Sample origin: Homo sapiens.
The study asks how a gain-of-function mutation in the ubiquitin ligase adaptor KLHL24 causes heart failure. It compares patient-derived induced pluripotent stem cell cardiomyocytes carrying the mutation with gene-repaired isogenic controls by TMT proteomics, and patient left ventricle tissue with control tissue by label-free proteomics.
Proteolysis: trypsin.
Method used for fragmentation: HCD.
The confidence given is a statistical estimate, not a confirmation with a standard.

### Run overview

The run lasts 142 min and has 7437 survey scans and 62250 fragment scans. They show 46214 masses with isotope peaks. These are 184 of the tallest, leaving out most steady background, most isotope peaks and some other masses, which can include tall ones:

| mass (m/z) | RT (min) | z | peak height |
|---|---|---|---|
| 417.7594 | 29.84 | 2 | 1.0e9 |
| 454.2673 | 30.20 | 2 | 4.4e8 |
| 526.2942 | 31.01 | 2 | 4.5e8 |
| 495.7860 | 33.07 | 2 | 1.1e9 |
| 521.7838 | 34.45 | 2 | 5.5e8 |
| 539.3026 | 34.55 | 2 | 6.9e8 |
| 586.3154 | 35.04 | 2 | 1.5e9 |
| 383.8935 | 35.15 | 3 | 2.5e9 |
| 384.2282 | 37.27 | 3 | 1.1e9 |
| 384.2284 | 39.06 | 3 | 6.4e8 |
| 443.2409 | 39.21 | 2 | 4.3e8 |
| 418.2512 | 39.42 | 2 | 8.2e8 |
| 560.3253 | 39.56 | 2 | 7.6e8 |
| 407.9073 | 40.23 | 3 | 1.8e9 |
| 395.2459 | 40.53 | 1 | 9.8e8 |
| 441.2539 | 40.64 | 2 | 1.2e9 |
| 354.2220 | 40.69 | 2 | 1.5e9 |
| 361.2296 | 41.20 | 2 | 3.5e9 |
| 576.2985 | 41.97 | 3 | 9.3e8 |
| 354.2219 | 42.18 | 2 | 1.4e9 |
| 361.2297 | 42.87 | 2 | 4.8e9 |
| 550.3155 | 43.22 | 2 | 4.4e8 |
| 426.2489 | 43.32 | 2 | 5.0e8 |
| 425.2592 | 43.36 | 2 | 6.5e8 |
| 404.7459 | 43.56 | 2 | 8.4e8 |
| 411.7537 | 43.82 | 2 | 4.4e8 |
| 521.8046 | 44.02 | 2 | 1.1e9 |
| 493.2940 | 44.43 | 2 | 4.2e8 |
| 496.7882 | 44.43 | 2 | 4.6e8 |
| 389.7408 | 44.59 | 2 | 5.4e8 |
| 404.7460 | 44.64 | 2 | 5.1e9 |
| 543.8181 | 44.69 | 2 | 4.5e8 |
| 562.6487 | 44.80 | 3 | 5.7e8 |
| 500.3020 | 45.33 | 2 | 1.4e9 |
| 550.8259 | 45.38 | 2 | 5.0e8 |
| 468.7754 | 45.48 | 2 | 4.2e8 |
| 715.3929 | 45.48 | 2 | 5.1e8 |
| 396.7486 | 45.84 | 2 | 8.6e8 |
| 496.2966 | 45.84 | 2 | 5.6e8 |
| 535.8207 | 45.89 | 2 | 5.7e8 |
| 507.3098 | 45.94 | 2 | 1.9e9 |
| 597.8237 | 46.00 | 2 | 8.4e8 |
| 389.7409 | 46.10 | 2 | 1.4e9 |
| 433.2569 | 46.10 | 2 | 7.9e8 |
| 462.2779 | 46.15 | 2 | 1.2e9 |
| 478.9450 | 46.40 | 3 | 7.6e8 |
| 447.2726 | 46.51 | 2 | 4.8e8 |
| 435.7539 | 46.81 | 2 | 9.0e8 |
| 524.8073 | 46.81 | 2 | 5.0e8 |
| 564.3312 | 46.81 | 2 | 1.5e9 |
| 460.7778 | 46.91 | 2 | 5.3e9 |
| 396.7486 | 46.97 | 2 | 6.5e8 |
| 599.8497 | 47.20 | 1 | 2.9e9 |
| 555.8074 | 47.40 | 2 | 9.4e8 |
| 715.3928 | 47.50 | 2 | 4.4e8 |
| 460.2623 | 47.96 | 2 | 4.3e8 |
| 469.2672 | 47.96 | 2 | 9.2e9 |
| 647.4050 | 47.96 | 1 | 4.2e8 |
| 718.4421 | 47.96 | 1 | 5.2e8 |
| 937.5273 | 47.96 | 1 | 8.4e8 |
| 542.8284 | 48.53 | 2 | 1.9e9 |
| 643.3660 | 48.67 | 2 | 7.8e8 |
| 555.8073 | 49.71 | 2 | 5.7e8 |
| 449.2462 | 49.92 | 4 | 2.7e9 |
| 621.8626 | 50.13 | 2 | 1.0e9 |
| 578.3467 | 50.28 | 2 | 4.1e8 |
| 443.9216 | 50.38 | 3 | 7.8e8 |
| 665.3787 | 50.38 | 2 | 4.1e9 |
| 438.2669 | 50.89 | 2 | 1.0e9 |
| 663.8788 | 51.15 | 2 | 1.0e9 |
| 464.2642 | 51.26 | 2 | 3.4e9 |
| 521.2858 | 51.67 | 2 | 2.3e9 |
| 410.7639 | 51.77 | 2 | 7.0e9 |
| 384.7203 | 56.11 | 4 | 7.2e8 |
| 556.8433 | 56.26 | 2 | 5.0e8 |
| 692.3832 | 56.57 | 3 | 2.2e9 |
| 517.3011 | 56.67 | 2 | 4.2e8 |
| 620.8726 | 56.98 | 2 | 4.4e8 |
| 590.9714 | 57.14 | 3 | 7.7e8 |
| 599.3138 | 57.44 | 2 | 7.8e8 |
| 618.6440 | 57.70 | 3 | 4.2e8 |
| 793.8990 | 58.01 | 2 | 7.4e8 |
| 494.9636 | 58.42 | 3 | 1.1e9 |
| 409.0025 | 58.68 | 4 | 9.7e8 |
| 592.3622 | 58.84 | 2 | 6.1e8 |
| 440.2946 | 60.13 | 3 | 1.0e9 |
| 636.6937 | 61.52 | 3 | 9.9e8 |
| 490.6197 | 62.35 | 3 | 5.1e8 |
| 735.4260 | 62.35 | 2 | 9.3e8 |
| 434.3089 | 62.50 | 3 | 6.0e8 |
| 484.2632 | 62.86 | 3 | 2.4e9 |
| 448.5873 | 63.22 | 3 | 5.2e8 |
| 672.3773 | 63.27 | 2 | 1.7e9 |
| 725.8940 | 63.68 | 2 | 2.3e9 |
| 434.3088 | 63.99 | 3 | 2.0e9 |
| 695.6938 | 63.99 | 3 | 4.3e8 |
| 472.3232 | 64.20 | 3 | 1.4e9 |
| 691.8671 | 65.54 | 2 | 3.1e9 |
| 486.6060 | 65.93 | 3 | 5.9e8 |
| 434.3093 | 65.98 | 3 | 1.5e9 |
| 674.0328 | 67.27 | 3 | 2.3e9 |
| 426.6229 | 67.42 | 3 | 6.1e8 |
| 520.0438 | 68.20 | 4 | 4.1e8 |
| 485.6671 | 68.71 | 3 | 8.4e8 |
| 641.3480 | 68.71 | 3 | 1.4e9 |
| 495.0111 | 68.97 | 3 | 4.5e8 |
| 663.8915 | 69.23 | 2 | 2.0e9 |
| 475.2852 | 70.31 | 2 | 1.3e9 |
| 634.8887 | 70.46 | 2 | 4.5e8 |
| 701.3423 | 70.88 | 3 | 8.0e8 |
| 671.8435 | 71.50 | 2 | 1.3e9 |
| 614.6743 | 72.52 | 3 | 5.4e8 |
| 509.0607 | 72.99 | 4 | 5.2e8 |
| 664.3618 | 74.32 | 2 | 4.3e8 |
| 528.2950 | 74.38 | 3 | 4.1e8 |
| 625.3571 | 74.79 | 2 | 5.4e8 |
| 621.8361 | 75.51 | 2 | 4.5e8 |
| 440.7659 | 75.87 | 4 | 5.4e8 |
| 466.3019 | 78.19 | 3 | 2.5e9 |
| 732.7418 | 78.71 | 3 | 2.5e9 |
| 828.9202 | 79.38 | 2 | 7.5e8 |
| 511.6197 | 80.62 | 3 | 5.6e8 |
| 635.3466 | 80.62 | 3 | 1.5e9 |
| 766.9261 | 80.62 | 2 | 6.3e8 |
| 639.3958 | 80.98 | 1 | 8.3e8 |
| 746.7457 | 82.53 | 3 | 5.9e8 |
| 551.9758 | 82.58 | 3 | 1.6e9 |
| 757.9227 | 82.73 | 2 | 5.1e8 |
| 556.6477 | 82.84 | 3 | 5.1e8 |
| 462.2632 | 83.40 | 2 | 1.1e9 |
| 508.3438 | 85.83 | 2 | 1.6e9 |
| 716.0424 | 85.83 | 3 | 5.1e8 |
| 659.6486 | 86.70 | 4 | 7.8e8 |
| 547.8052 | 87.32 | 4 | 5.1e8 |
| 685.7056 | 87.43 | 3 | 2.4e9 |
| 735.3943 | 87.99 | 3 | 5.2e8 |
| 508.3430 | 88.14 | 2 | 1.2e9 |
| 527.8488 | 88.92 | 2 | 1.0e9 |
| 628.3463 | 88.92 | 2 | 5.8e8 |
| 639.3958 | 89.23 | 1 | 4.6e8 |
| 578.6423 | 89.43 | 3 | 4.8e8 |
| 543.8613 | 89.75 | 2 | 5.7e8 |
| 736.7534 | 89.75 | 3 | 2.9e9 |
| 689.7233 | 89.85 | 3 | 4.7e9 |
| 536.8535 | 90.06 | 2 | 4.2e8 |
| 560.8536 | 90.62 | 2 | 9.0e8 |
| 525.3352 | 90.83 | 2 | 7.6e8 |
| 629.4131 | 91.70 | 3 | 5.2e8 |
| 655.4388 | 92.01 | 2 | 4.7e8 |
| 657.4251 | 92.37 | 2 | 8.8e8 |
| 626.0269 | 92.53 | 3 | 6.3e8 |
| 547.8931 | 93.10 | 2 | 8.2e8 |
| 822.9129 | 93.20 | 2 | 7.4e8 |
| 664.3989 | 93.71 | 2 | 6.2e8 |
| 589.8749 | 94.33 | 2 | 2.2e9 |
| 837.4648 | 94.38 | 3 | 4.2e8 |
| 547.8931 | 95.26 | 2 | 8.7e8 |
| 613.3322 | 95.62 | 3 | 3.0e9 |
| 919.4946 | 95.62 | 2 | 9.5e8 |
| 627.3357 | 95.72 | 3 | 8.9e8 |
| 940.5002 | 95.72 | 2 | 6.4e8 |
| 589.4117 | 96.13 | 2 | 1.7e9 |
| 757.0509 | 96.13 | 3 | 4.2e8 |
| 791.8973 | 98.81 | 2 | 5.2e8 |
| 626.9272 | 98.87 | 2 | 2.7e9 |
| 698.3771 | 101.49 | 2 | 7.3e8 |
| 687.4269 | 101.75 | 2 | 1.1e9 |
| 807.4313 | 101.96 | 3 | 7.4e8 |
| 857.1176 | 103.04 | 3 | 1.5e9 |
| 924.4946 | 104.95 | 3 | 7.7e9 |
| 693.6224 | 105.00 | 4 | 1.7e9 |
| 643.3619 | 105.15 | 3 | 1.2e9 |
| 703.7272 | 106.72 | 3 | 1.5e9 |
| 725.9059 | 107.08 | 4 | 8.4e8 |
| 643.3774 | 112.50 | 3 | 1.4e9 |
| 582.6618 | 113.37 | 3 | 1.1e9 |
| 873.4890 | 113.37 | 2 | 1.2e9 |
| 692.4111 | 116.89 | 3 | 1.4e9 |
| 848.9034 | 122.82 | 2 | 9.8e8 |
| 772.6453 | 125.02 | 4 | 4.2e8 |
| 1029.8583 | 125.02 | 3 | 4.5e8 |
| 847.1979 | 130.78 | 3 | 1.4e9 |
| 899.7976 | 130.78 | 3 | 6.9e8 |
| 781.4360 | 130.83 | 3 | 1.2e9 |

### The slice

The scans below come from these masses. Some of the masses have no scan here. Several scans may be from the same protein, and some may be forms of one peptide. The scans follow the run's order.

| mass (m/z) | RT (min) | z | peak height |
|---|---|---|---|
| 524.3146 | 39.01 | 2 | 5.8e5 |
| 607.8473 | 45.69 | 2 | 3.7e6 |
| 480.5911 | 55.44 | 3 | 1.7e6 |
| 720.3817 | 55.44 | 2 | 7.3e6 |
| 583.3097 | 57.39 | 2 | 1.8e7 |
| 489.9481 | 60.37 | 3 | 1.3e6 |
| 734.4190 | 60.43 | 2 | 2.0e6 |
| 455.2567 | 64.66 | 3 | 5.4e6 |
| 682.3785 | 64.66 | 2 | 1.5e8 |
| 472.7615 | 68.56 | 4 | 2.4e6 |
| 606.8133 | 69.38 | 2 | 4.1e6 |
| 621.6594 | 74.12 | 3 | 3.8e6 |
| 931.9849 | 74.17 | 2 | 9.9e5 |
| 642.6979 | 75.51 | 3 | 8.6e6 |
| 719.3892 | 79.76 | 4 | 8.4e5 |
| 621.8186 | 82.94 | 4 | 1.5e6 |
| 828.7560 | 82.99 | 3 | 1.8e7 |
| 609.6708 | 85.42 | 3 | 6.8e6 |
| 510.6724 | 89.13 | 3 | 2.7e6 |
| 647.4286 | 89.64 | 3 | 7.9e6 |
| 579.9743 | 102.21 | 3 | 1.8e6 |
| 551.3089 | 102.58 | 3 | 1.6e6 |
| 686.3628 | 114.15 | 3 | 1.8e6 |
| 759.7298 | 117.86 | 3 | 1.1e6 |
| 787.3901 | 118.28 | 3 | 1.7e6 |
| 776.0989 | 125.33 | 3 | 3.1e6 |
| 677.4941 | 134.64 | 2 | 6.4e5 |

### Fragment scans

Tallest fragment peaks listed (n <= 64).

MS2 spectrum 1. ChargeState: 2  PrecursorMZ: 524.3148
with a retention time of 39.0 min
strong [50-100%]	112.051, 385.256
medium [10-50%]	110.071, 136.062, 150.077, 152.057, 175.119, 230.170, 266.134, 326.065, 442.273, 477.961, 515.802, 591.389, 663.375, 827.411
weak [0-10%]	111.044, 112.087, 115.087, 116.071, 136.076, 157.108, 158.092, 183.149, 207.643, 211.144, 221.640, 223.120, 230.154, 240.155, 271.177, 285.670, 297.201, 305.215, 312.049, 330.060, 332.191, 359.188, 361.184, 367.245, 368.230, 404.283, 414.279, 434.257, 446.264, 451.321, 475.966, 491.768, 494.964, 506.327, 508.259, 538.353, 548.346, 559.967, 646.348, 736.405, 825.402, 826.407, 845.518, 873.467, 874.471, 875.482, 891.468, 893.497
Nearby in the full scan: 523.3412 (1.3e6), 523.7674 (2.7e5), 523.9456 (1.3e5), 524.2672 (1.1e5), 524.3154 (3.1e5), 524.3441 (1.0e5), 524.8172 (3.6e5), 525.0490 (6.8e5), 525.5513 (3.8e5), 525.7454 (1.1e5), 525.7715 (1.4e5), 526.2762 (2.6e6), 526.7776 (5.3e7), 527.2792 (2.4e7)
Proposed sequence: not identified

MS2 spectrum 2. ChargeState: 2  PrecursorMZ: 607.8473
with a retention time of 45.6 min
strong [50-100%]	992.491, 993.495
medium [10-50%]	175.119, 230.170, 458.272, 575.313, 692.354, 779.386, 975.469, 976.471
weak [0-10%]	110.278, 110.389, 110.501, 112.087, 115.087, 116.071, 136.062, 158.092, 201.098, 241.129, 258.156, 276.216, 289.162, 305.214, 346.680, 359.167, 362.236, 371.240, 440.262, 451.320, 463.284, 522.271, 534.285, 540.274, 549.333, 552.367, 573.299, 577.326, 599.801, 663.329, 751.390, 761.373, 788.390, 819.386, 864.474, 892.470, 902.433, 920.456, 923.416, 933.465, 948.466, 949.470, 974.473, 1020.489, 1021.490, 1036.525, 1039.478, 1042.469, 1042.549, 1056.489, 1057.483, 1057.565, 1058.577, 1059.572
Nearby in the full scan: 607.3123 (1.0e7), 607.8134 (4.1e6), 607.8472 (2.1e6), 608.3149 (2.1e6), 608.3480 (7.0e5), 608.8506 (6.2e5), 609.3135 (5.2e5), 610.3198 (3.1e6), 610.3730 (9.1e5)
Proposed sequence: no peptide assigned

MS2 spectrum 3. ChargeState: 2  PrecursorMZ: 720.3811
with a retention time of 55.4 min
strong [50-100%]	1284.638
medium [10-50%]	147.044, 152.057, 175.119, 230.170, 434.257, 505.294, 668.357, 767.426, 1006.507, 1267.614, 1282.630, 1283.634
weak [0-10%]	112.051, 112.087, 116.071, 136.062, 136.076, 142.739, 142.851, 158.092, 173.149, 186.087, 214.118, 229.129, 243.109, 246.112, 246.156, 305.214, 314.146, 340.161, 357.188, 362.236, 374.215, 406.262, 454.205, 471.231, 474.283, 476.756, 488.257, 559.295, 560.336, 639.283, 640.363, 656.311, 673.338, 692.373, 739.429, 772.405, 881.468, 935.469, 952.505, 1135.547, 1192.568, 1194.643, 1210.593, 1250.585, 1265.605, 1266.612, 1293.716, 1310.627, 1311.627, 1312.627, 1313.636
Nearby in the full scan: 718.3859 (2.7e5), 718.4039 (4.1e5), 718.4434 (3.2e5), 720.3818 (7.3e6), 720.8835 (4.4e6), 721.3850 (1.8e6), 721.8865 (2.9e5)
Proposed sequence: (+304.21)-EAYVNANQAR
Conf.: 99%
Matched peaks: y1 +R = 175.119 | y2 +A = 246.156 | y3 +Q = 374.215 | y4 +N = 488.257 | y5 +A = 559.295 | y6 +N = 673.338 | y7 +V = 772.405 | y8 +Y = 935.469 | y9 +A = 1006.507 | b1 +(+304.21)-E = 434.257 | b2 +A = 505.294 | b3 +Y = 668.357 | b4 +V = 767.426 | b5 +N = 881.468 | b6 +A = 952.505 | y1-NH3 = 158.092 | y2-NH3 = 229.129 | y3-NH3 = 357.188 | y4-NH3 = 471.231 | y6-NH3 = 656.311 | a1 = 406.262 | a3 = 640.363 | a4 = 739.429 | internal ANQ = 314.146 | imm. R-NH3 = 112.087 | imm. Y = 136.076 | whole tag = 305.214

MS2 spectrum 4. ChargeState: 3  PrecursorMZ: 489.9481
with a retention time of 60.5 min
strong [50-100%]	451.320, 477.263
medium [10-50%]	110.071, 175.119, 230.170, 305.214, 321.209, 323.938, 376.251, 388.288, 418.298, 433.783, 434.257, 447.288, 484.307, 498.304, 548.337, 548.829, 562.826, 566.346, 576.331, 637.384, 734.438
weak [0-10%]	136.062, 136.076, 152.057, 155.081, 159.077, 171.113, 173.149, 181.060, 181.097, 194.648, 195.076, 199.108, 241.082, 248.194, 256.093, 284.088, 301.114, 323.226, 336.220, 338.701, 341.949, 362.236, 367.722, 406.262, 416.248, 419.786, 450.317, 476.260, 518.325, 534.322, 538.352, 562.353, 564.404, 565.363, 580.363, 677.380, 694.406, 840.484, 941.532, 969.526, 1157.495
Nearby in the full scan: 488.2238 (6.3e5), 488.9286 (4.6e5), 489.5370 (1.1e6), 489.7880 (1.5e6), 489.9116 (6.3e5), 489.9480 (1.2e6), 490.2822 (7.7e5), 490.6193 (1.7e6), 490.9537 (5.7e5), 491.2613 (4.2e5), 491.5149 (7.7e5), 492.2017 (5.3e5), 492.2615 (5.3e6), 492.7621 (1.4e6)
Proposed sequence: (+304.21)-GDVPTQDK(+304.21)
Conf.: 98%
Matched peaks: y1 +K(+304.21) = 451.320 | y2 +D = 566.346 | y3 +Q = 694.406 | b1 +(+304.21)-G = 362.236 | b2 +D = 477.263 | b3 +V = 576.331 | y3-NH3 = 677.380 | y3-H2O^2+ = 338.701 | a3 = 548.337 | whole tag = 305.214

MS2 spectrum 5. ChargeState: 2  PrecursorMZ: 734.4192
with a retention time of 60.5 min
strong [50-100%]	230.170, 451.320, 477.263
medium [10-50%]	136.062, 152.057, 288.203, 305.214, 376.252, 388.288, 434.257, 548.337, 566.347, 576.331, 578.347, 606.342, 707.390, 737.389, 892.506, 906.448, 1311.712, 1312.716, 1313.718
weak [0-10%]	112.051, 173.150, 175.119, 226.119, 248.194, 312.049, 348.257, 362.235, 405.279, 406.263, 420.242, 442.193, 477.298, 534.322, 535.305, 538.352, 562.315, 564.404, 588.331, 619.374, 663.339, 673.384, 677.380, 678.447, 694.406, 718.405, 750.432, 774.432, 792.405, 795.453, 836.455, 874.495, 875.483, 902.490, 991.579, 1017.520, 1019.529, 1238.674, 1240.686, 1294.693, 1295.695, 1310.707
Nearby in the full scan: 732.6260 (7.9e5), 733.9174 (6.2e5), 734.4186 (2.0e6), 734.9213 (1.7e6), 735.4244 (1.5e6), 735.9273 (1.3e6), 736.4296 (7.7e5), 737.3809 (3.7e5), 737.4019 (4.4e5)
Same neutral mass as scan 4, at another charge and at about the same time. The peaks in common include that scan's b1, b2, b3, y1, y2 and y3.
Proposed sequence: (+304.21)-GDVPTQDK(+304.21)
Conf.: 99%
Matched peaks: y1 +K(+304.21) = 451.320 | y2 +D = 566.347 | y3 +Q = 694.406 | y4 +T = 795.453 | y5 +P = 892.506 | y6 +V = 991.579 | b1 +(+304.21)-G = 362.235 | b2 +D = 477.263 | b3 +V = 576.331 | b4 +P = 673.384 | b5 +T = 774.432 | b6 +Q = 902.490 | b7 +D = 1017.520 | y3-NH3 = 677.380 | y5-H2O = 874.495 | y5-NH3 = 875.483 | a3 = 548.337 | internal PTQD = 442.193 | whole tag = 305.214

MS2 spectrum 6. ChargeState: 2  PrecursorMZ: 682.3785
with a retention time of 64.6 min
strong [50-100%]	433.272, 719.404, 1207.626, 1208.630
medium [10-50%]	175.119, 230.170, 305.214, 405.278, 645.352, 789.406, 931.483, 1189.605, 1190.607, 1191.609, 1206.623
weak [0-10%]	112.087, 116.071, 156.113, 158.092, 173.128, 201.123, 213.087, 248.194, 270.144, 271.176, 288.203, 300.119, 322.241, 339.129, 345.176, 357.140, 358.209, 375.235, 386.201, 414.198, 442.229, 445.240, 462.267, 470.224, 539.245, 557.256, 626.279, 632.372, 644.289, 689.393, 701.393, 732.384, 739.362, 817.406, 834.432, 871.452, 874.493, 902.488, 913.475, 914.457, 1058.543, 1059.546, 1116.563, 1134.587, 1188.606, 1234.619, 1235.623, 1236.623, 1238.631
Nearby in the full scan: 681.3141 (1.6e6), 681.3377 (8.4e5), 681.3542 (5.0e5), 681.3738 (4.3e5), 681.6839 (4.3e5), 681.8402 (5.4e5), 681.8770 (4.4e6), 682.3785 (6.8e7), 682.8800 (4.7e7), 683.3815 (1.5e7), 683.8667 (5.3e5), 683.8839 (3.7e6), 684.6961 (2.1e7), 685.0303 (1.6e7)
Proposed sequence: (+304.21)-QPDSGISSIR
Conf.: 99%
Matched peaks: y1 +R = 175.119 | y2 +I = 288.203 | y3 +S = 375.235 | y4 +S = 462.267 | y6 +GI = 632.372 | y7 +S = 719.404 | y8 +D = 834.432 | y9 +P = 931.483 | b1 +(+304.21)-Q = 433.272 | b3 +PD = 645.352 | b4 +S = 732.384 | b5 +G = 789.406 | b6 +I = 902.488 | y1-NH3 = 158.092 | y2-NH3 = 271.176 | y3-NH3 = 358.209 | y4-NH3 = 445.240 | y7-H2O = 701.393 | y8-NH3 = 817.406 | y9-H2O = 913.475 | y9-NH3 = 914.457 | b8-H2O = 1058.543 | a1 = 405.278 | a6 = 874.493 | internal IS-CO = 173.128 | internal IS = 201.123 | internal PD = 213.087 | internal PDS = 300.119 | internal SGIS = 345.176 | internal PDSG = 357.140 | internal PDSGI = 470.224 | internal PDSGIS = 557.256 | imm. R-NH3 = 112.087 | whole tag = 305.214 | b8-H2O isotope = 1059.546

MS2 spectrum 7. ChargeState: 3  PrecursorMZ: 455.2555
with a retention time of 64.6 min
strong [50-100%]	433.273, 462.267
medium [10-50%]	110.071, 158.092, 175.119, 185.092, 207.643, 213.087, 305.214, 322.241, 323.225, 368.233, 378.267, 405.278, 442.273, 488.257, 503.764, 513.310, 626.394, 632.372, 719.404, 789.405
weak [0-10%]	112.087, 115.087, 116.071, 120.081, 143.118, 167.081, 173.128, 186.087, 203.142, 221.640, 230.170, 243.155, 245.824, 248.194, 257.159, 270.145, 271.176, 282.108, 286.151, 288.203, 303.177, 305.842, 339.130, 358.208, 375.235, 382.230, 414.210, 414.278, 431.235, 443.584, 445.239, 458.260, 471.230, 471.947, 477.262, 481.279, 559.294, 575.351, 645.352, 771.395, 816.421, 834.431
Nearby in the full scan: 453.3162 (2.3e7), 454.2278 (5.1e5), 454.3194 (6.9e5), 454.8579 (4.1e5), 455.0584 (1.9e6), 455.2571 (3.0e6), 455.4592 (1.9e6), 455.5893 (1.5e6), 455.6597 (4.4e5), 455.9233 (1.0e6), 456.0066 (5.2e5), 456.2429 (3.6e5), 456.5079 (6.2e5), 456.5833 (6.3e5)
Same neutral mass as scan 6, in a different charge state and at about the same time. The peaks in common include scan 6's b5, y1, y2, y3, y4, y6, y7 and y8.
Proposed sequence: (+304.21)-QPDSGISSIR
Conf.: 99%
Matched peaks: y1 +R = 175.119 | y2 +I = 288.203 | y3 +S = 375.235 | y4 +S = 462.267 | y5 +I = 575.351 | y6 +G = 632.372 | y7 +S = 719.404 | y8 +D = 834.431 | b1 +(+304.21)-Q = 433.273 | b3 +PD = 645.352 | b5 +SG = 789.405 | y1-NH3 = 158.092 | y2-NH3 = 271.176 | y3-NH3 = 358.208 | y4-NH3 = 445.239 | y8-H2O = 816.421 | b5-H2O = 771.395 | a1 = 405.278 | internal PD-CO = 185.092 | internal PD = 213.087 | imm. R-NH3 = 112.087 | whole tag = 305.214

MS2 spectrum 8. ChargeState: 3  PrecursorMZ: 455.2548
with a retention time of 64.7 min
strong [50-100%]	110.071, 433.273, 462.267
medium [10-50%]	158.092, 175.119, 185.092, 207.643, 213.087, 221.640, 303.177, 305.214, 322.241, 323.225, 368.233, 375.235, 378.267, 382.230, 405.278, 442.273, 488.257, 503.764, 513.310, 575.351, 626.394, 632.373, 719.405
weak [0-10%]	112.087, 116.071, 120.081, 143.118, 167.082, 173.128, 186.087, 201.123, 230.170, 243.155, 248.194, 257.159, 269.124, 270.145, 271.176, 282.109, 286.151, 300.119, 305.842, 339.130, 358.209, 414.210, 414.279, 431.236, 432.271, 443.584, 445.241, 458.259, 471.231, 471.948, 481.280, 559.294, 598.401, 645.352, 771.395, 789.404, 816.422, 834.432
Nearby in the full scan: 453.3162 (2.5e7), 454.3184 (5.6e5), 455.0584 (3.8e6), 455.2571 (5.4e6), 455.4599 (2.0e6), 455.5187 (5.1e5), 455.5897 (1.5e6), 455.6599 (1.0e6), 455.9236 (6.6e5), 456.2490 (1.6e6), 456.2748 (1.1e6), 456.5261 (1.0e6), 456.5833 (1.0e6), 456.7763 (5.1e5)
Same neutral mass as scan 6, in a different charge state and at about the same time. The peaks in common include that scan's b3, b5, y1, y3, y4, y6, y7 and y8.
Proposed sequence: (+304.21)-QPDSGISSIR
Conf.: 99%
Matched peaks: y1 +R = 175.119 | y3 +SI = 375.235 | y4 +S = 462.267 | y5 +I = 575.351 | y6 +G = 632.373 | y7 +S = 719.405 | y8 +D = 834.432 | b1 +(+304.21)-Q = 433.273 | b3 +PD = 645.352 | b5 +SG = 789.404 | y1-NH3 = 158.092 | y2-NH3 = 271.176 | y3-NH3 = 358.209 | y4-NH3 = 445.241 | y8-H2O = 816.422 | b5-H2O = 771.395 | a1 = 405.278 | internal PDS-H2O = 282.109 | internal PDS = 300.119 | imm. R-NH3 = 112.087 | whole tag = 305.214

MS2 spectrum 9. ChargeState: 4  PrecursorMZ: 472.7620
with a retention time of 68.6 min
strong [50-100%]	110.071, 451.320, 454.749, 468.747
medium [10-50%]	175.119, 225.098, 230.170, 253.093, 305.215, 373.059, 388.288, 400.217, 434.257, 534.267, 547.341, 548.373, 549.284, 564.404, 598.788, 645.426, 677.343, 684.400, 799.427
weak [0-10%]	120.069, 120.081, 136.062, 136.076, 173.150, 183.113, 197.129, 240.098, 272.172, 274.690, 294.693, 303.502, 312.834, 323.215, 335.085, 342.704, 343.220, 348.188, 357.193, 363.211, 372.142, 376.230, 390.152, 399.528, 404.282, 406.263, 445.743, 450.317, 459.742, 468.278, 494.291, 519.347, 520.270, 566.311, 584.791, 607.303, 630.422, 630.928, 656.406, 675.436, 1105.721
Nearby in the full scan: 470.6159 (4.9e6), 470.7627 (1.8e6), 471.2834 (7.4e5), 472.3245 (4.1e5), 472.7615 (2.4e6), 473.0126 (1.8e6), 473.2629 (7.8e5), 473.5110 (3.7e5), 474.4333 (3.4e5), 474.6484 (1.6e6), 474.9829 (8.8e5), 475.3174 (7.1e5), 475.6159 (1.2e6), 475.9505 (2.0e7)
Proposed sequence: (+304.21)-EIHDHMEQLK(+304.21)
Conf.: 99%
Matched peaks: y1 +K(+304.21) = 451.320 | y2 +L = 564.404 | b1 +(+304.21)-E = 434.257 | b2 +I = 547.341 | b3 +H = 684.400 | b3^2+ = 342.704 | b4 +D = 799.427 | b4^2+ = 400.217 | b5^2+ +H = 468.747 | b5^3+ = 312.834 | b6^2+ +M = 534.267 | b7^2+ +E = 598.788 | b7^3+ = 399.528 | y3-NH3 = 675.436 | b5-H2O^2+ = 459.742 | a1 = 406.263 | a2 = 519.347 | a3 = 656.406 | internal HD-CO = 225.098 | internal HD = 253.093 | internal HDH = 390.152 | imm. H = 110.071 | whole tag = 305.215

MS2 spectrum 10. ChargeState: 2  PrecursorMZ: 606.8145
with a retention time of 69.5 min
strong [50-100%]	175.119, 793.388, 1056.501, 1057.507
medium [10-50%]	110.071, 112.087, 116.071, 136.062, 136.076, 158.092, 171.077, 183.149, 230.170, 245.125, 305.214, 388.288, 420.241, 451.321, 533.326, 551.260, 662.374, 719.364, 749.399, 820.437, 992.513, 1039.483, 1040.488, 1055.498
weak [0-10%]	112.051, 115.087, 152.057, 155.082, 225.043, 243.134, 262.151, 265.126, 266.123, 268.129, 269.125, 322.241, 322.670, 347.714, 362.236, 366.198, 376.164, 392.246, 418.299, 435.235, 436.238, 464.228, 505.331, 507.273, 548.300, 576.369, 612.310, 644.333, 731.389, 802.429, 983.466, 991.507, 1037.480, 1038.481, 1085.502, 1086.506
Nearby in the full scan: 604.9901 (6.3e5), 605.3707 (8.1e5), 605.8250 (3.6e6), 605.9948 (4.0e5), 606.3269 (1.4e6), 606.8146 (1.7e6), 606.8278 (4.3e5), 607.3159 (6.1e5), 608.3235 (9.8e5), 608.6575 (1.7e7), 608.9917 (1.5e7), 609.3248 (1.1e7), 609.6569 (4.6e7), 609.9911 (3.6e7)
Proposed sequence: (+304.21)-DLESAMSR
Conf.: 99%
Matched peaks: y1 +R = 175.119 | y2 +S = 262.151 | y4 +AM = 464.228 | y5 +S = 551.260 | y7 +LE = 793.388 | b1 +(+304.21)-D = 420.241 | b2 +L = 533.326 | b3 +E = 662.374 | b4 +S = 749.399 | b5 +A = 820.437 | y1-NH3 = 158.092 | y2-NH3 = 245.125 | y3-NH3 = 376.164 | b4-H2O = 731.389 | b5-H2O = 802.429 | a1 = 392.246 | a2 = 505.331 | imm. R-NH3 = 112.087 | whole tag = 305.214

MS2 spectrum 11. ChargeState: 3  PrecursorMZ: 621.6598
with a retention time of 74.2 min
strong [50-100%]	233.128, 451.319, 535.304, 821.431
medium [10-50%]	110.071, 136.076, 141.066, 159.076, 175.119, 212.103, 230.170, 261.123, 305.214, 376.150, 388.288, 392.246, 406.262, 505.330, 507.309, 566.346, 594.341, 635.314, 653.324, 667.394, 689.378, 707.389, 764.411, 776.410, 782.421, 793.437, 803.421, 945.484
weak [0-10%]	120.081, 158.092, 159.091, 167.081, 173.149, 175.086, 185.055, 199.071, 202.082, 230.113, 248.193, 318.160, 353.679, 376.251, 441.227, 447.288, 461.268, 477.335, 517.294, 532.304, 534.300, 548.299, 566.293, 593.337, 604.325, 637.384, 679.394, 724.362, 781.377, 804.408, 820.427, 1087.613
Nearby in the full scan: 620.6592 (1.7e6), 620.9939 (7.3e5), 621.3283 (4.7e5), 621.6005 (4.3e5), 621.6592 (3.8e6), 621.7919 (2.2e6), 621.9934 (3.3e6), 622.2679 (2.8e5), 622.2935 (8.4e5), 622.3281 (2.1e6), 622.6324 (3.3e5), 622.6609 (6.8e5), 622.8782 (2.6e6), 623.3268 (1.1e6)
Proposed sequence: (+304.21)-SIDSNPYDTDK(+304.21)
Conf.: 99%
Matched peaks: y1 +K(+304.21) = 451.319 | y2 +D = 566.346 | y3 +T = 667.394 | y4 +D = 782.421 | y5 +Y = 945.484 | b1 +(+304.21)-S = 392.246 | b2 +I = 505.330 | b4 +DS = 707.389 | b5 +N = 821.431 | y4-H2O = 764.411 | b4-H2O = 689.378 | b5-H2O = 803.421 | b5-NH3 = 804.408 | a2 = 477.335 | a4 = 679.394 | a5 = 793.437 | internal SN = 202.082 | internal NP = 212.103 | internal PY-CO = 233.128 | internal PY = 261.123 | internal PYD = 376.150 | imm. Y = 136.076 | whole tag = 305.214

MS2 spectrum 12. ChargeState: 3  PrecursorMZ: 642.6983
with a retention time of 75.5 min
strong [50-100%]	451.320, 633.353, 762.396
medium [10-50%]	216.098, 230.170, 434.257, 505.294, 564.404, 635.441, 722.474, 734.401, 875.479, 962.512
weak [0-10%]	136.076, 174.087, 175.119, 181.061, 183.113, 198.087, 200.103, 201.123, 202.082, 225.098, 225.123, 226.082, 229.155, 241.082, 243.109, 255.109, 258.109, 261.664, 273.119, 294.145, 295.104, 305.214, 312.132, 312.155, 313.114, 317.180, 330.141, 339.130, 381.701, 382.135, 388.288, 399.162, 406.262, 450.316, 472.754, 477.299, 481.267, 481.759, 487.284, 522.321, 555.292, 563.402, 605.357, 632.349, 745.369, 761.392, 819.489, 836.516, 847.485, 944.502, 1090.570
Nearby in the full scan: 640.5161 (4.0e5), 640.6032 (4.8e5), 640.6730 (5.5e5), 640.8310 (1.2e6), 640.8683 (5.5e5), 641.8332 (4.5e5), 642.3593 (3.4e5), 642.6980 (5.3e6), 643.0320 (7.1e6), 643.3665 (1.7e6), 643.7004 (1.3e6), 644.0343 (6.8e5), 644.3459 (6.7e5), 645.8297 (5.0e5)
Proposed sequence: (+304.21)-EAQELSQNSAIK(+304.21)
Conf.: 99%
Matched peaks: y1 +K(+304.21) = 451.320 | y2 +I = 564.404 | y3 +A = 635.441 | y4 +S = 722.474 | y5 +N = 836.516 | b1 +(+304.21)-E = 434.257 | b2 +A = 505.294 | b3 +Q = 633.353 | b4 +E = 762.396 | b5 +L = 875.479 | b6 +S = 962.512 | b7 +Q = 1090.570 | y5-NH3 = 819.489 | b2-H2O = 487.284 | b4-NH3 = 745.369 | b6-H2O = 944.502 | a1 = 406.262 | a2 = 477.299 | a3 = 605.357 | a4 = 734.401 | a5 = 847.485 | internal NS-CO = 174.087 | internal LS-H2O = 183.113 | internal SQ-H2O = 198.087 | internal AQ = 200.103 | internal LS = 201.123 | internal NS = 202.082 | internal SQ = 216.098 | internal QN = 243.109 | internal NSA-H2O = 255.109 | internal QE = 258.109 | internal NSA = 273.119 | internal SQN-H2O = 312.132 | internal SQN = 330.141 | whole tag = 305.214

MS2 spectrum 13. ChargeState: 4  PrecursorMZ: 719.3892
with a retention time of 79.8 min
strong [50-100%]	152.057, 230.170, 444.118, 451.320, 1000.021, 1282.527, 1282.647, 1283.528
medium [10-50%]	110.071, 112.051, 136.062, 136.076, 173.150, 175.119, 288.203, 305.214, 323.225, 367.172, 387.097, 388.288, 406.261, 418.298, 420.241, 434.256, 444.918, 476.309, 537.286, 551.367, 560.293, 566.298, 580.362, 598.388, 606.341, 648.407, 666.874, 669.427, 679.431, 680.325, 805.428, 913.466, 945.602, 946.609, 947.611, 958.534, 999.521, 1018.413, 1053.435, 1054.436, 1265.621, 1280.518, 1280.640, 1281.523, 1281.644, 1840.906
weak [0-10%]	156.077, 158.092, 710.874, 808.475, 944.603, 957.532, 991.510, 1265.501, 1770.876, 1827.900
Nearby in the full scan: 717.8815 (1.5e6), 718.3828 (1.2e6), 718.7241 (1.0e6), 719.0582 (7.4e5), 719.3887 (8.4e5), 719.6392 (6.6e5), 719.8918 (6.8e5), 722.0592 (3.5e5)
Proposed sequence: (+304.21)-VK(+304.21)DHEDYNSELQEVEK(+304.21)
Conf.: 99%
Matched peaks: y1 +K(+304.21) = 451.320 | y2 +E = 580.362 | y3 +V = 679.431 | y4 +E = 808.475 | y14^3+ = 680.325 | b3^2+ +(+304.21)-VK(+304.21)D = 476.309 | b6^2+ +HED = 666.874 | b6^3+ = 444.918 | b8^2+ +YN = 805.428 | b8^3+ = 537.286 | b9^3+ +S = 566.298 | b10^2+ +E = 913.466 | imm. H = 110.071 | imm. Y = 136.076 | whole tag = 305.214

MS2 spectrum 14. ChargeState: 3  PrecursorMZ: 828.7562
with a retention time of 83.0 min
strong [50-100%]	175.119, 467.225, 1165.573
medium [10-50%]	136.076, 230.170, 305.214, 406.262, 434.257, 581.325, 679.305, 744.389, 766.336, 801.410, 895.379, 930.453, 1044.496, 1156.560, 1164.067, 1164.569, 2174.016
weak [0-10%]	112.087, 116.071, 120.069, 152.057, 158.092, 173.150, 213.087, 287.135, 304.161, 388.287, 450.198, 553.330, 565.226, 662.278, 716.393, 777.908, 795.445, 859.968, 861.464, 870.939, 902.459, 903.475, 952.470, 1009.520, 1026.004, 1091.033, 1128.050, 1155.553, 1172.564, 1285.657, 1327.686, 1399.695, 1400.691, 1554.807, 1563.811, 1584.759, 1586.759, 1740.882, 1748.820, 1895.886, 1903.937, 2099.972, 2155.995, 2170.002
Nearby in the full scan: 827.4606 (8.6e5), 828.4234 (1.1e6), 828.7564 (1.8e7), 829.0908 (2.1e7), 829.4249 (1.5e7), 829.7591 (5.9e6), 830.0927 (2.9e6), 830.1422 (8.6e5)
Proposed sequence: (+304.21)-EFYGENIK(+304.21)ESPDYER
Conf.: 99%
Matched peaks: y1 +R = 175.119 | y2 +E = 304.161 | y3 +Y = 467.225 | y5 +PD = 679.305 | y6 +S = 766.336 | y7 +E = 895.379 | y8 +K(+304.21) = 1327.686 | y10 +NI = 1554.807 | y10^2+ = 777.908 | y12 +GE = 1740.882 | y12^2+ = 870.939 | y13 +Y = 1903.937 | y13^2+ = 952.470 | y14^2+ +F = 1026.004 | b1 +(+304.21)-E = 434.257 | b2 +F = 581.325 | b3 +Y = 744.389 | b4 +G = 801.410 | b5 +E = 930.453 | b6 +N = 1044.496 | b8^2+ +IK(+304.21) = 795.445 | b9^2+ +E = 859.968 | b10^2+ +S = 903.475 | b12^2+ +PD = 1009.520 | y1-NH3 = 158.092 | y2-NH3 = 287.135 | y3-NH3 = 450.198 | y4-NH3 = 565.226 | y5-NH3 = 662.278 | a1 = 406.262 | a2 = 553.330 | a3 = 716.393 | a5 = 902.459 | internal PD = 213.087 | imm. R-NH3 = 112.087 | imm. Y = 136.076 | whole tag = 305.214

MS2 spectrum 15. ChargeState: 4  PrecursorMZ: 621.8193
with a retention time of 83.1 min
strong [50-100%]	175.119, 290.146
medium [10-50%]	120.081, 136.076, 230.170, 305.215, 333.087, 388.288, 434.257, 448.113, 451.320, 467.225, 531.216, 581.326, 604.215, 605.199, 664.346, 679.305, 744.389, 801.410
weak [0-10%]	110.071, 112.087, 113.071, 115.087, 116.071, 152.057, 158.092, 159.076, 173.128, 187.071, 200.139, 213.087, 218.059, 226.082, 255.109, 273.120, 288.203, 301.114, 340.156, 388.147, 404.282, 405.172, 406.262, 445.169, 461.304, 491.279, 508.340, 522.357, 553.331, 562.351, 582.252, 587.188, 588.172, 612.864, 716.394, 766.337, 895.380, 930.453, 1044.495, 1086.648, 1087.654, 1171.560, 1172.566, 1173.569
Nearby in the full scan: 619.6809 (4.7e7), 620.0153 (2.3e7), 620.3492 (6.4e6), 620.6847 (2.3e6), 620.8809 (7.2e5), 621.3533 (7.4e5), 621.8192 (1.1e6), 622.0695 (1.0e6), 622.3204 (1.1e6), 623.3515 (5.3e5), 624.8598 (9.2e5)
Same neutral mass as scan 14, at another charge and at about the same time. The peaks in common include that scan's b4, b5, b6, y1, y3, y5, y6 and y7.
Proposed sequence: (+304.21)-EFYGENIK(+304.21)ESPDYER
Conf.: 99%
Matched peaks: y1 +R = 175.119 | y3 +YE = 467.225 | y4 +D = 582.252 | y5 +P = 679.305 | y5^2+ = 340.156 | y6 +S = 766.337 | y7 +E = 895.380 | y8^2+ +K(+304.21) = 664.346 | b1 +(+304.21)-E = 434.257 | b2 +F = 581.326 | b3 +Y = 744.389 | b4 +G = 801.410 | b5 +E = 930.453 | b6 +N = 1044.495 | y1-NH3 = 158.092 | a1 = 406.262 | a2 = 553.331 | a3 = 716.394 | internal GE-CO = 159.076 | internal GE = 187.071 | internal PD = 213.087 | internal GEN = 301.114 | internal K(+304.21)E = 562.351 | imm. R-NH3 = 112.087 | imm. F = 120.081 | imm. Y = 136.076 | whole tag = 305.215

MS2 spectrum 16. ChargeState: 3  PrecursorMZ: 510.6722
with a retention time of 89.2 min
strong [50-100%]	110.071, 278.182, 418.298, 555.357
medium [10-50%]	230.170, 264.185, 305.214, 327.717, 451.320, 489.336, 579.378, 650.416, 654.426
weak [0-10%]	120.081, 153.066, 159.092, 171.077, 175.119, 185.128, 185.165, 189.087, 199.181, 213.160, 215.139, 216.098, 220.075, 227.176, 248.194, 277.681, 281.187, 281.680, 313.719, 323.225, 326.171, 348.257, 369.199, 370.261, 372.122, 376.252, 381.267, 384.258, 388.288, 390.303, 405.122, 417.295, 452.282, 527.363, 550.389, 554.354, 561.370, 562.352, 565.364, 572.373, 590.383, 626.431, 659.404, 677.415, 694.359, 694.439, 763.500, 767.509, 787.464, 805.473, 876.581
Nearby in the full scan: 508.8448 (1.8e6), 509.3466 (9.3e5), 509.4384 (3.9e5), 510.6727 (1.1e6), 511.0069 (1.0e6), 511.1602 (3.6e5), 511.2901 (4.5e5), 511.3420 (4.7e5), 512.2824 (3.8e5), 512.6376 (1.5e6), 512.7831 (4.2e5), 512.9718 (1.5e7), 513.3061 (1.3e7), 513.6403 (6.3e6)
Proposed sequence: (+304.21)-IHVILAQK(+304.21)
Conf.: 99%
Matched peaks: y1 +K(+304.21) = 451.320 | y2 +Q = 579.378 | y3 +A = 650.416 | y4 +L = 763.500 | y5 +I = 876.581 | b1 +(+304.21)-I = 418.298 | b2 +H = 555.357 | b2^2+ = 278.182 | b3 +V = 654.426 | b3^2+ = 327.717 | b4 +I = 767.509 | b4^2+ = 384.258 | y2-H2O = 561.370 | y2-NH3 = 562.352 | y2-NH3^2+ = 281.680 | a1 = 390.303 | a2 = 527.363 | a3 = 626.431 | internal LA = 185.128 | internal VI-CO = 185.165 | internal IL-CO = 199.181 | internal VI = 213.160 | internal IL = 227.176 | imm. H = 110.071 | whole tag = 305.214

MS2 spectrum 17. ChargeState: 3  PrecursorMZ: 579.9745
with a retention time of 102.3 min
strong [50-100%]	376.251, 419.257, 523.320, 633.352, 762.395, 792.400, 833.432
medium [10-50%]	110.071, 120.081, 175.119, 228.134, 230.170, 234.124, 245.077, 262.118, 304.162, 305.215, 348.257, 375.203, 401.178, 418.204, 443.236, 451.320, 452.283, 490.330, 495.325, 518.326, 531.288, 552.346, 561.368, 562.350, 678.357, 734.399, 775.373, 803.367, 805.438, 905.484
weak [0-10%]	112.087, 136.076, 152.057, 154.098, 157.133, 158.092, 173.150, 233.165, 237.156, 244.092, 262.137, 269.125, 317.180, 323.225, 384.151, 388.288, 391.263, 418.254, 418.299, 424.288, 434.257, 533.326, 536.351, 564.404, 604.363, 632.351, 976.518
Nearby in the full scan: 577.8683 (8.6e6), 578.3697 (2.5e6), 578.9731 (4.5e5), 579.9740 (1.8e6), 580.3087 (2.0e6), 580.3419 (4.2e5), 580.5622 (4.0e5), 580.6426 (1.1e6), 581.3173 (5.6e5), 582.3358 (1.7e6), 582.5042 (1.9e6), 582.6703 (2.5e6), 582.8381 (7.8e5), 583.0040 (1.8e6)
Proposed sequence: (+304.21)-NVDEAINFINER
Conf.: 99%
Matched peaks: y1 +R = 175.119 | y2 +E = 304.162 | y3 +N = 418.204 | y4 +I = 531.288 | y5 +F = 678.357 | y6 +N = 792.400 | y7 +I = 905.484 | y8 +A = 976.518 | b1 +(+304.21)-N = 419.257 | b2 +V = 518.326 | b3 +D = 633.352 | b4 +E = 762.395 | b5 +A = 833.432 | y1-NH3 = 158.092 | y3-NH3 = 401.178 | y6-NH3 = 775.373 | a1 = 391.263 | a2 = 490.330 | a4 = 734.399 | a5 = 805.438 | internal IN = 228.134 | internal NF-CO = 234.124 | internal NE = 244.092 | internal DE = 245.077 | internal NF = 262.118 | internal INF = 375.203 | imm. R-NH3 = 112.087 | imm. F = 120.081 | whole tag = 305.215

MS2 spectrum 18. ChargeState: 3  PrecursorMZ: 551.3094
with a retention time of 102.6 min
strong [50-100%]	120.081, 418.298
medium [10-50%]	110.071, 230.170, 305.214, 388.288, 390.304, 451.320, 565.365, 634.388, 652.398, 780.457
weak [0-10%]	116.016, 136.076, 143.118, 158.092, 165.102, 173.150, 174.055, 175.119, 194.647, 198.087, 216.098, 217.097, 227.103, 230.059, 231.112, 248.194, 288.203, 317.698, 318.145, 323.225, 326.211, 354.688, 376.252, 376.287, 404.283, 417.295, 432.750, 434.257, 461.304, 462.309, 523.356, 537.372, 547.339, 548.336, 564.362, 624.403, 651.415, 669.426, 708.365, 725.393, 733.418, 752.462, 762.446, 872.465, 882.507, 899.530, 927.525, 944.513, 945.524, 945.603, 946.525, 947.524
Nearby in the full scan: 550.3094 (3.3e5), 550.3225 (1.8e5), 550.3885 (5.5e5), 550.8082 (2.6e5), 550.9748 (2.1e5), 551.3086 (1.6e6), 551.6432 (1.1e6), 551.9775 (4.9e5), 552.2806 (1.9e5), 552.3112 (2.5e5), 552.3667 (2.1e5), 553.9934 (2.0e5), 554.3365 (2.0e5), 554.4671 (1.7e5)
Proposed sequence: (+304.21)-LFSQFC(+57.02)NK(+304.21)
Conf.: 99%
Matched peaks: y1 +K(+304.21) = 451.320 | y3 +C(+57.02)N = 725.393 | y4 +F = 872.465 | b1 +(+304.21)-L = 418.298 | b2 +F = 565.365 | b3 +S = 652.398 | b4 +Q = 780.457 | b5 +F = 927.525 | y2-NH3 = 548.336 | y3-NH3 = 708.365 | y3-NH3^2+ = 354.688 | b3-H2O = 634.388 | b4-H2O = 762.446 | a1 = 390.304 | a2 = 537.372 | a3 = 624.403 | a4 = 752.462 | a5 = 899.530 | internal SQ-H2O = 198.087 | internal SQ = 216.098 | imm. F = 120.081 | whole tag = 305.214

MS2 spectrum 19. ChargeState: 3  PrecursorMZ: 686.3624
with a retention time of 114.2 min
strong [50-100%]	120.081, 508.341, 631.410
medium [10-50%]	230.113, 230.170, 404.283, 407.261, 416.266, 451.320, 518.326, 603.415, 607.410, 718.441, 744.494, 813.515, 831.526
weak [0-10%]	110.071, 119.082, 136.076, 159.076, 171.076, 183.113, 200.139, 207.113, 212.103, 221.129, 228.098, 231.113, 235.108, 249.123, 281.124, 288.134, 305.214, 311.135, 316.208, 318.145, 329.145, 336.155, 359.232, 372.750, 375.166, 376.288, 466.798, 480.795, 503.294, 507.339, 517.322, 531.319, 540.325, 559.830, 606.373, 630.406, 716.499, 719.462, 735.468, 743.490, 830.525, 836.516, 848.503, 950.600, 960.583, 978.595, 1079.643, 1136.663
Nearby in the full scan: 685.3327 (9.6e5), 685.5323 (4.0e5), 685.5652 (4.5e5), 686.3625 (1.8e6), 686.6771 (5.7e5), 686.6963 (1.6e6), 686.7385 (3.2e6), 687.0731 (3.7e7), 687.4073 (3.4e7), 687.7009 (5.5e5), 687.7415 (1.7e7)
Proposed sequence: (+304.21)-LSTLEYDGEEISGLAR
Conf.: 90%
Matched peaks: y4 = 416.266 | y5 +S = 503.294 | b3 +(+304.21)-LST = 606.373 | b4 +L = 719.462 | b5 +E = 848.503 | imm. Y = 136.076 | whole tag = 305.214
Likely co-fragmented peptide: (+304.21)-VNLLSFTGSTQVGK(+304.21) (3+), giving y1 = 451.320 | y2 = 508.341 | b2 = 518.326 | y3 = 607.410 | b3 = 631.410 | y4 = 735.468 | b4 = 744.494 | b5 = 831.526 | y5 = 836.516 | b6 = 978.595 | b7 = 1079.643 | b8 = 1136.663

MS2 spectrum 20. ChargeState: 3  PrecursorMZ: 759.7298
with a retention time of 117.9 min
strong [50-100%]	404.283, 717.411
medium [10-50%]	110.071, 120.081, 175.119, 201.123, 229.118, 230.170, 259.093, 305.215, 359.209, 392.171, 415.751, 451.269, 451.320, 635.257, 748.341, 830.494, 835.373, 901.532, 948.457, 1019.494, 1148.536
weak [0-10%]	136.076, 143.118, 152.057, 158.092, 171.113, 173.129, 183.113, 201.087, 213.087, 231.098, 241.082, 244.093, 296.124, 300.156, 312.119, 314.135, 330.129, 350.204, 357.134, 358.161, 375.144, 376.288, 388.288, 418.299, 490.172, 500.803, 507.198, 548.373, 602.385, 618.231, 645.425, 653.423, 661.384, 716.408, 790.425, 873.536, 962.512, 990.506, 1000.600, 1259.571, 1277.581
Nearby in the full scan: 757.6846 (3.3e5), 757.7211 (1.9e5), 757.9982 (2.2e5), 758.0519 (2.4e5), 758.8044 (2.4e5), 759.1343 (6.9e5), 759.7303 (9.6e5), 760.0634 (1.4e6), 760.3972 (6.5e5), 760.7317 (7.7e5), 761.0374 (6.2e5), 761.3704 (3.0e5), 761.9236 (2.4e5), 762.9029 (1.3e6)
Proposed sequence: (+304.21)-VPTDLAVEEALSLQDGC(+57.02)R
Conf.: 99%
Matched peaks: y1 +R = 175.119 | y3 +GC(+57.02) = 392.171 | y4 +D = 507.198 | y5 +Q = 635.257 | y6 +L = 748.341 | y7 +S = 835.373 | y8 +L = 948.457 | y9 +A = 1019.494 | y10 +E = 1148.536 | y11 +E = 1277.581 | b1 +(+304.21)-V = 404.283 | b3 +PT = 602.385 | b4 +D = 717.411 | b5 +L = 830.494 | b6 +A = 901.532 | b7 +V = 1000.600 | y1-NH3 = 158.092 | y3-NH3 = 375.144 | y4-NH3 = 490.172 | y5-NH3 = 618.231 | y11-H2O = 1259.571 | a1 = 376.288 | a6 = 873.536 | internal AV-CO = 143.118 | internal AV = 171.113 | internal LS-CO = 173.129 | internal LS-H2O = 183.113 | internal EA = 201.087 | internal LS = 201.123 | internal DL = 229.118 | internal EE-CO = 231.098 | internal EE-H2O = 241.082 | internal QD = 244.093 | internal EE = 259.093 | internal PTD-H2O = 296.124 | internal DLA = 300.156 | internal EEA-H2O = 312.119 | internal PTD = 314.135 | internal EEA = 330.129 | internal VEE = 358.161 | whole tag = 305.215

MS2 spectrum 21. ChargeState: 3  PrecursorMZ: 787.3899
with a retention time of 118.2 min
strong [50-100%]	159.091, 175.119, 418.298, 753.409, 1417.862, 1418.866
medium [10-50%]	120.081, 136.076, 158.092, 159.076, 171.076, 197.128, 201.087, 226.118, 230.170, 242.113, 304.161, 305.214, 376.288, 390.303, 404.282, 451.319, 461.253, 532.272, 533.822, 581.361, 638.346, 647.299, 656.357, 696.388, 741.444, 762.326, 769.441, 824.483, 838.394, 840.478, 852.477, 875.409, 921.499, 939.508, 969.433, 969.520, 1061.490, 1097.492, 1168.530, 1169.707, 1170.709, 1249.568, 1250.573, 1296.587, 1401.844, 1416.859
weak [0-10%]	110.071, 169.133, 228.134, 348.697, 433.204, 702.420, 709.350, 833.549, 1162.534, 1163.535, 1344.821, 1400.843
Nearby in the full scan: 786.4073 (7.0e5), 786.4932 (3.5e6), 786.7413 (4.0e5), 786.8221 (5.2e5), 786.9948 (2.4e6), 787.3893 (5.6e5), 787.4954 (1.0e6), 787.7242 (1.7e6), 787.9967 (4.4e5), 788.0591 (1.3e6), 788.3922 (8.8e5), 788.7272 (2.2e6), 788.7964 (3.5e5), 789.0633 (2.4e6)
Proposed sequence: (+304.21)-LYDGVSATSTWLDDVEER
Conf.: 99%
Matched peaks: y1 +R = 175.119 | y2 +E = 304.161 | y3 +E = 433.204 | y4 +V = 532.272 | y5 +D = 647.299 | y6 +D = 762.326 | y7 +L = 875.409 | y8 +W = 1061.490 | y9 +T = 1162.534 | y10 +S = 1249.568 | b1 +(+304.21)-L = 418.298 | b2 +Y = 581.361 | b3 +D = 696.388 | b4 +G = 753.409 | b5 +V = 852.477 | b6 +S = 939.508 | y1-NH3 = 158.092 | b6-H2O = 921.499 | a1 = 390.303 | a5 = 824.483 | internal SA = 159.076 | imm. Y = 136.076 | imm. W = 159.091 | whole tag = 305.214 | y9 isotope = 1163.535 | y10 isotope = 1250.573

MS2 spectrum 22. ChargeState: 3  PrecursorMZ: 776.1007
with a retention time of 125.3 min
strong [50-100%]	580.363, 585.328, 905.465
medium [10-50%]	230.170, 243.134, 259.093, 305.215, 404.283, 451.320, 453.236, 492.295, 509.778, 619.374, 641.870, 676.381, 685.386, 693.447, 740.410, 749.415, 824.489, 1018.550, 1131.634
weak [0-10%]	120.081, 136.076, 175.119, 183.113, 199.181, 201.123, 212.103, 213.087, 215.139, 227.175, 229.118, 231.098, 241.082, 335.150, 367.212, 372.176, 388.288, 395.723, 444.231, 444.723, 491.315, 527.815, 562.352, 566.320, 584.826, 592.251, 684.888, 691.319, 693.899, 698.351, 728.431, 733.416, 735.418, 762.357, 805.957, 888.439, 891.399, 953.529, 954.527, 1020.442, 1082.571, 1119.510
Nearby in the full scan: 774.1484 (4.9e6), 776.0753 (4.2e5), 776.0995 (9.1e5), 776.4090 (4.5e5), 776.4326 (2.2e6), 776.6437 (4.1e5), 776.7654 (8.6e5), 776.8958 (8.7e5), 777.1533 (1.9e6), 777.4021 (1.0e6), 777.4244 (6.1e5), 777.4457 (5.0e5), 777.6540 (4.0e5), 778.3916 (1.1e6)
Proposed sequence: (+304.21)-VSQNGDILIEEMIEK(+304.21)
Conf.: 99%
Matched peaks: y1 +K(+304.21) = 451.320 | y2 +E = 580.363 | y3 +I = 693.447 | y4 +M = 824.489 | y5 +E = 953.529 | y6 +E = 1082.571 | b1 +(+304.21)-V = 404.283 | b2 +S = 491.315 | b3 +Q = 619.374 | b4 +N = 733.416 | b6 +GD = 905.465 | b7 +I = 1018.550 | b8 +L = 1131.634 | y2-H2O = 562.352 | b6-NH3 = 888.439 | internal IL-CO = 199.181 | internal DI-CO = 201.123 | internal IE-CO = 215.139 | internal IL = 227.175 | internal DI = 229.118 | internal EE-CO = 231.098 | internal EE-H2O = 241.082 | internal IE = 243.134 | internal EE = 259.093 | internal IEE = 372.176 | whole tag = 305.215

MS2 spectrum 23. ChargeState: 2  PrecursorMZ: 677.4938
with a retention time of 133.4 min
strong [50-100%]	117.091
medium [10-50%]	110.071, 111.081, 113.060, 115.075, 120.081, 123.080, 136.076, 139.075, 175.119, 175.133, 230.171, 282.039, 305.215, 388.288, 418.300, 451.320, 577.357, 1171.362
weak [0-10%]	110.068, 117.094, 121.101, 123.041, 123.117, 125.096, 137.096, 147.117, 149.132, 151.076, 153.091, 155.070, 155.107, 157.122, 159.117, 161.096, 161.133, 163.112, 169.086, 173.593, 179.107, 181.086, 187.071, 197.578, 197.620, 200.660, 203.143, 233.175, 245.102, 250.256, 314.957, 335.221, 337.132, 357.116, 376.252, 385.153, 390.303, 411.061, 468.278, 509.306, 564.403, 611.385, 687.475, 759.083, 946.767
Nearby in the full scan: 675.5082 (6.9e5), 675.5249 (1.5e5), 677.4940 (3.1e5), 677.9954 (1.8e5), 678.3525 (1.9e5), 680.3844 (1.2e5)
Proposed sequence: no peptide assigned

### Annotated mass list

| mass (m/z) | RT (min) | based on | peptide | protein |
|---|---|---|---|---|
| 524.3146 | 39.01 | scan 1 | unlabelled | - |
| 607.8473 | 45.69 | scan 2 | unlabelled | - |
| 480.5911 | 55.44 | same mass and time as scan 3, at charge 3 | (+304.21)-EAYVNANQAR | MCMBP |
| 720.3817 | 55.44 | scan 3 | (+304.21)-EAYVNANQAR | MCMBP |
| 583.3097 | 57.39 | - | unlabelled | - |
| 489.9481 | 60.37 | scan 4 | (+304.21)-GDVPTQDK(+304.21) | SYNE1 |
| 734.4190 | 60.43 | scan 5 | (+304.21)-GDVPTQDK(+304.21) | SYNE1 |
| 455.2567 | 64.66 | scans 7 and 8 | (+304.21)-QPDSGISSIR | RPN1 |
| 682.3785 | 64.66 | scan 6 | (+304.21)-QPDSGISSIR | RPN1 |
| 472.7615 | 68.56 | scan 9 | (+304.21)-EIHDHMEQLK(+304.21) | SYNE1 |
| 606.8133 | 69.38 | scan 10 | (+304.21)-DLESAMSR | SYNE1 |
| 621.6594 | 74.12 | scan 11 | (+304.21)-SIDSNPYDTDK(+304.21) | NSF |
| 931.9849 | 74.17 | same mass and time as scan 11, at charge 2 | (+304.21)-SIDSNPYDTDK(+304.21) | NSF |
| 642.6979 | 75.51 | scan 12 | (+304.21)-EAQELSQNSAIK(+304.21) | DDX21 |
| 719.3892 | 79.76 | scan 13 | (+304.21)-VK(+304.21)DHEDYNSELQEVEK(+304.21) | SYNE1 |
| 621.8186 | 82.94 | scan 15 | (+304.21)-EFYGENIK(+304.21)ESPDYER | ALDH3A2 |
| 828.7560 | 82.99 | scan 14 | (+304.21)-EFYGENIK(+304.21)ESPDYER | ALDH3A2 |
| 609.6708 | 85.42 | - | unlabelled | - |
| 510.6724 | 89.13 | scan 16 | (+304.21)-IHVILAQK(+304.21) | MCMBP |
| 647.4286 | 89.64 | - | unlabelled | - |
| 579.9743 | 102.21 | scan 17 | (+304.21)-NVDEAINFINER | ALDH3A2 |
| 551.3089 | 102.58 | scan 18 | (+304.21)-LFSQFC(+57.02)NK(+304.21) | SMYD5 |
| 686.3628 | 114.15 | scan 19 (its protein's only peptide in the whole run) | (+304.21)-LSTLEYDGEEISGLAR | SEMA6D (rests on one peptide) |
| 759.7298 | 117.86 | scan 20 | (+304.21)-VPTDLAVEEALSLQDGC(+57.02)R | SYNE1 |
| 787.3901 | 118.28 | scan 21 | (+304.21)-LYDGVSATSTWLDDVEER | SYNE1 |
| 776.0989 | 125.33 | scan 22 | (+304.21)-VSQNGDILIEEMIEK(+304.21) | SYNE1 |
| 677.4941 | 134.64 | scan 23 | unlabelled | - |

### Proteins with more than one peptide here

- Scans 3 and 16: 2 peptides of Mini-chromosome maintenance complex-binding protein (MCMBP, Q9BTE3). These scans cover residues 143-152 and 307-314 of its 642 residues.
- Scans 4, 5, 9, 10, 13, 20, 21 and 22: 7 peptides of Nesprin-1 (SYNE1, Q8NF91). These scans cover residues 3789-3798, 3921-3936, 4700-4717, 6341-6348, 6383-6400, 7803-7817 and 8294-8301 of its 8797 residues.
- Scans 14, 15 and 17: 2 peptides of Aldehyde dehydrogenase family 3 member A2 (ALDH3A2, P51648). These scans cover residues 267-281 and 344-355 of its 485 residues.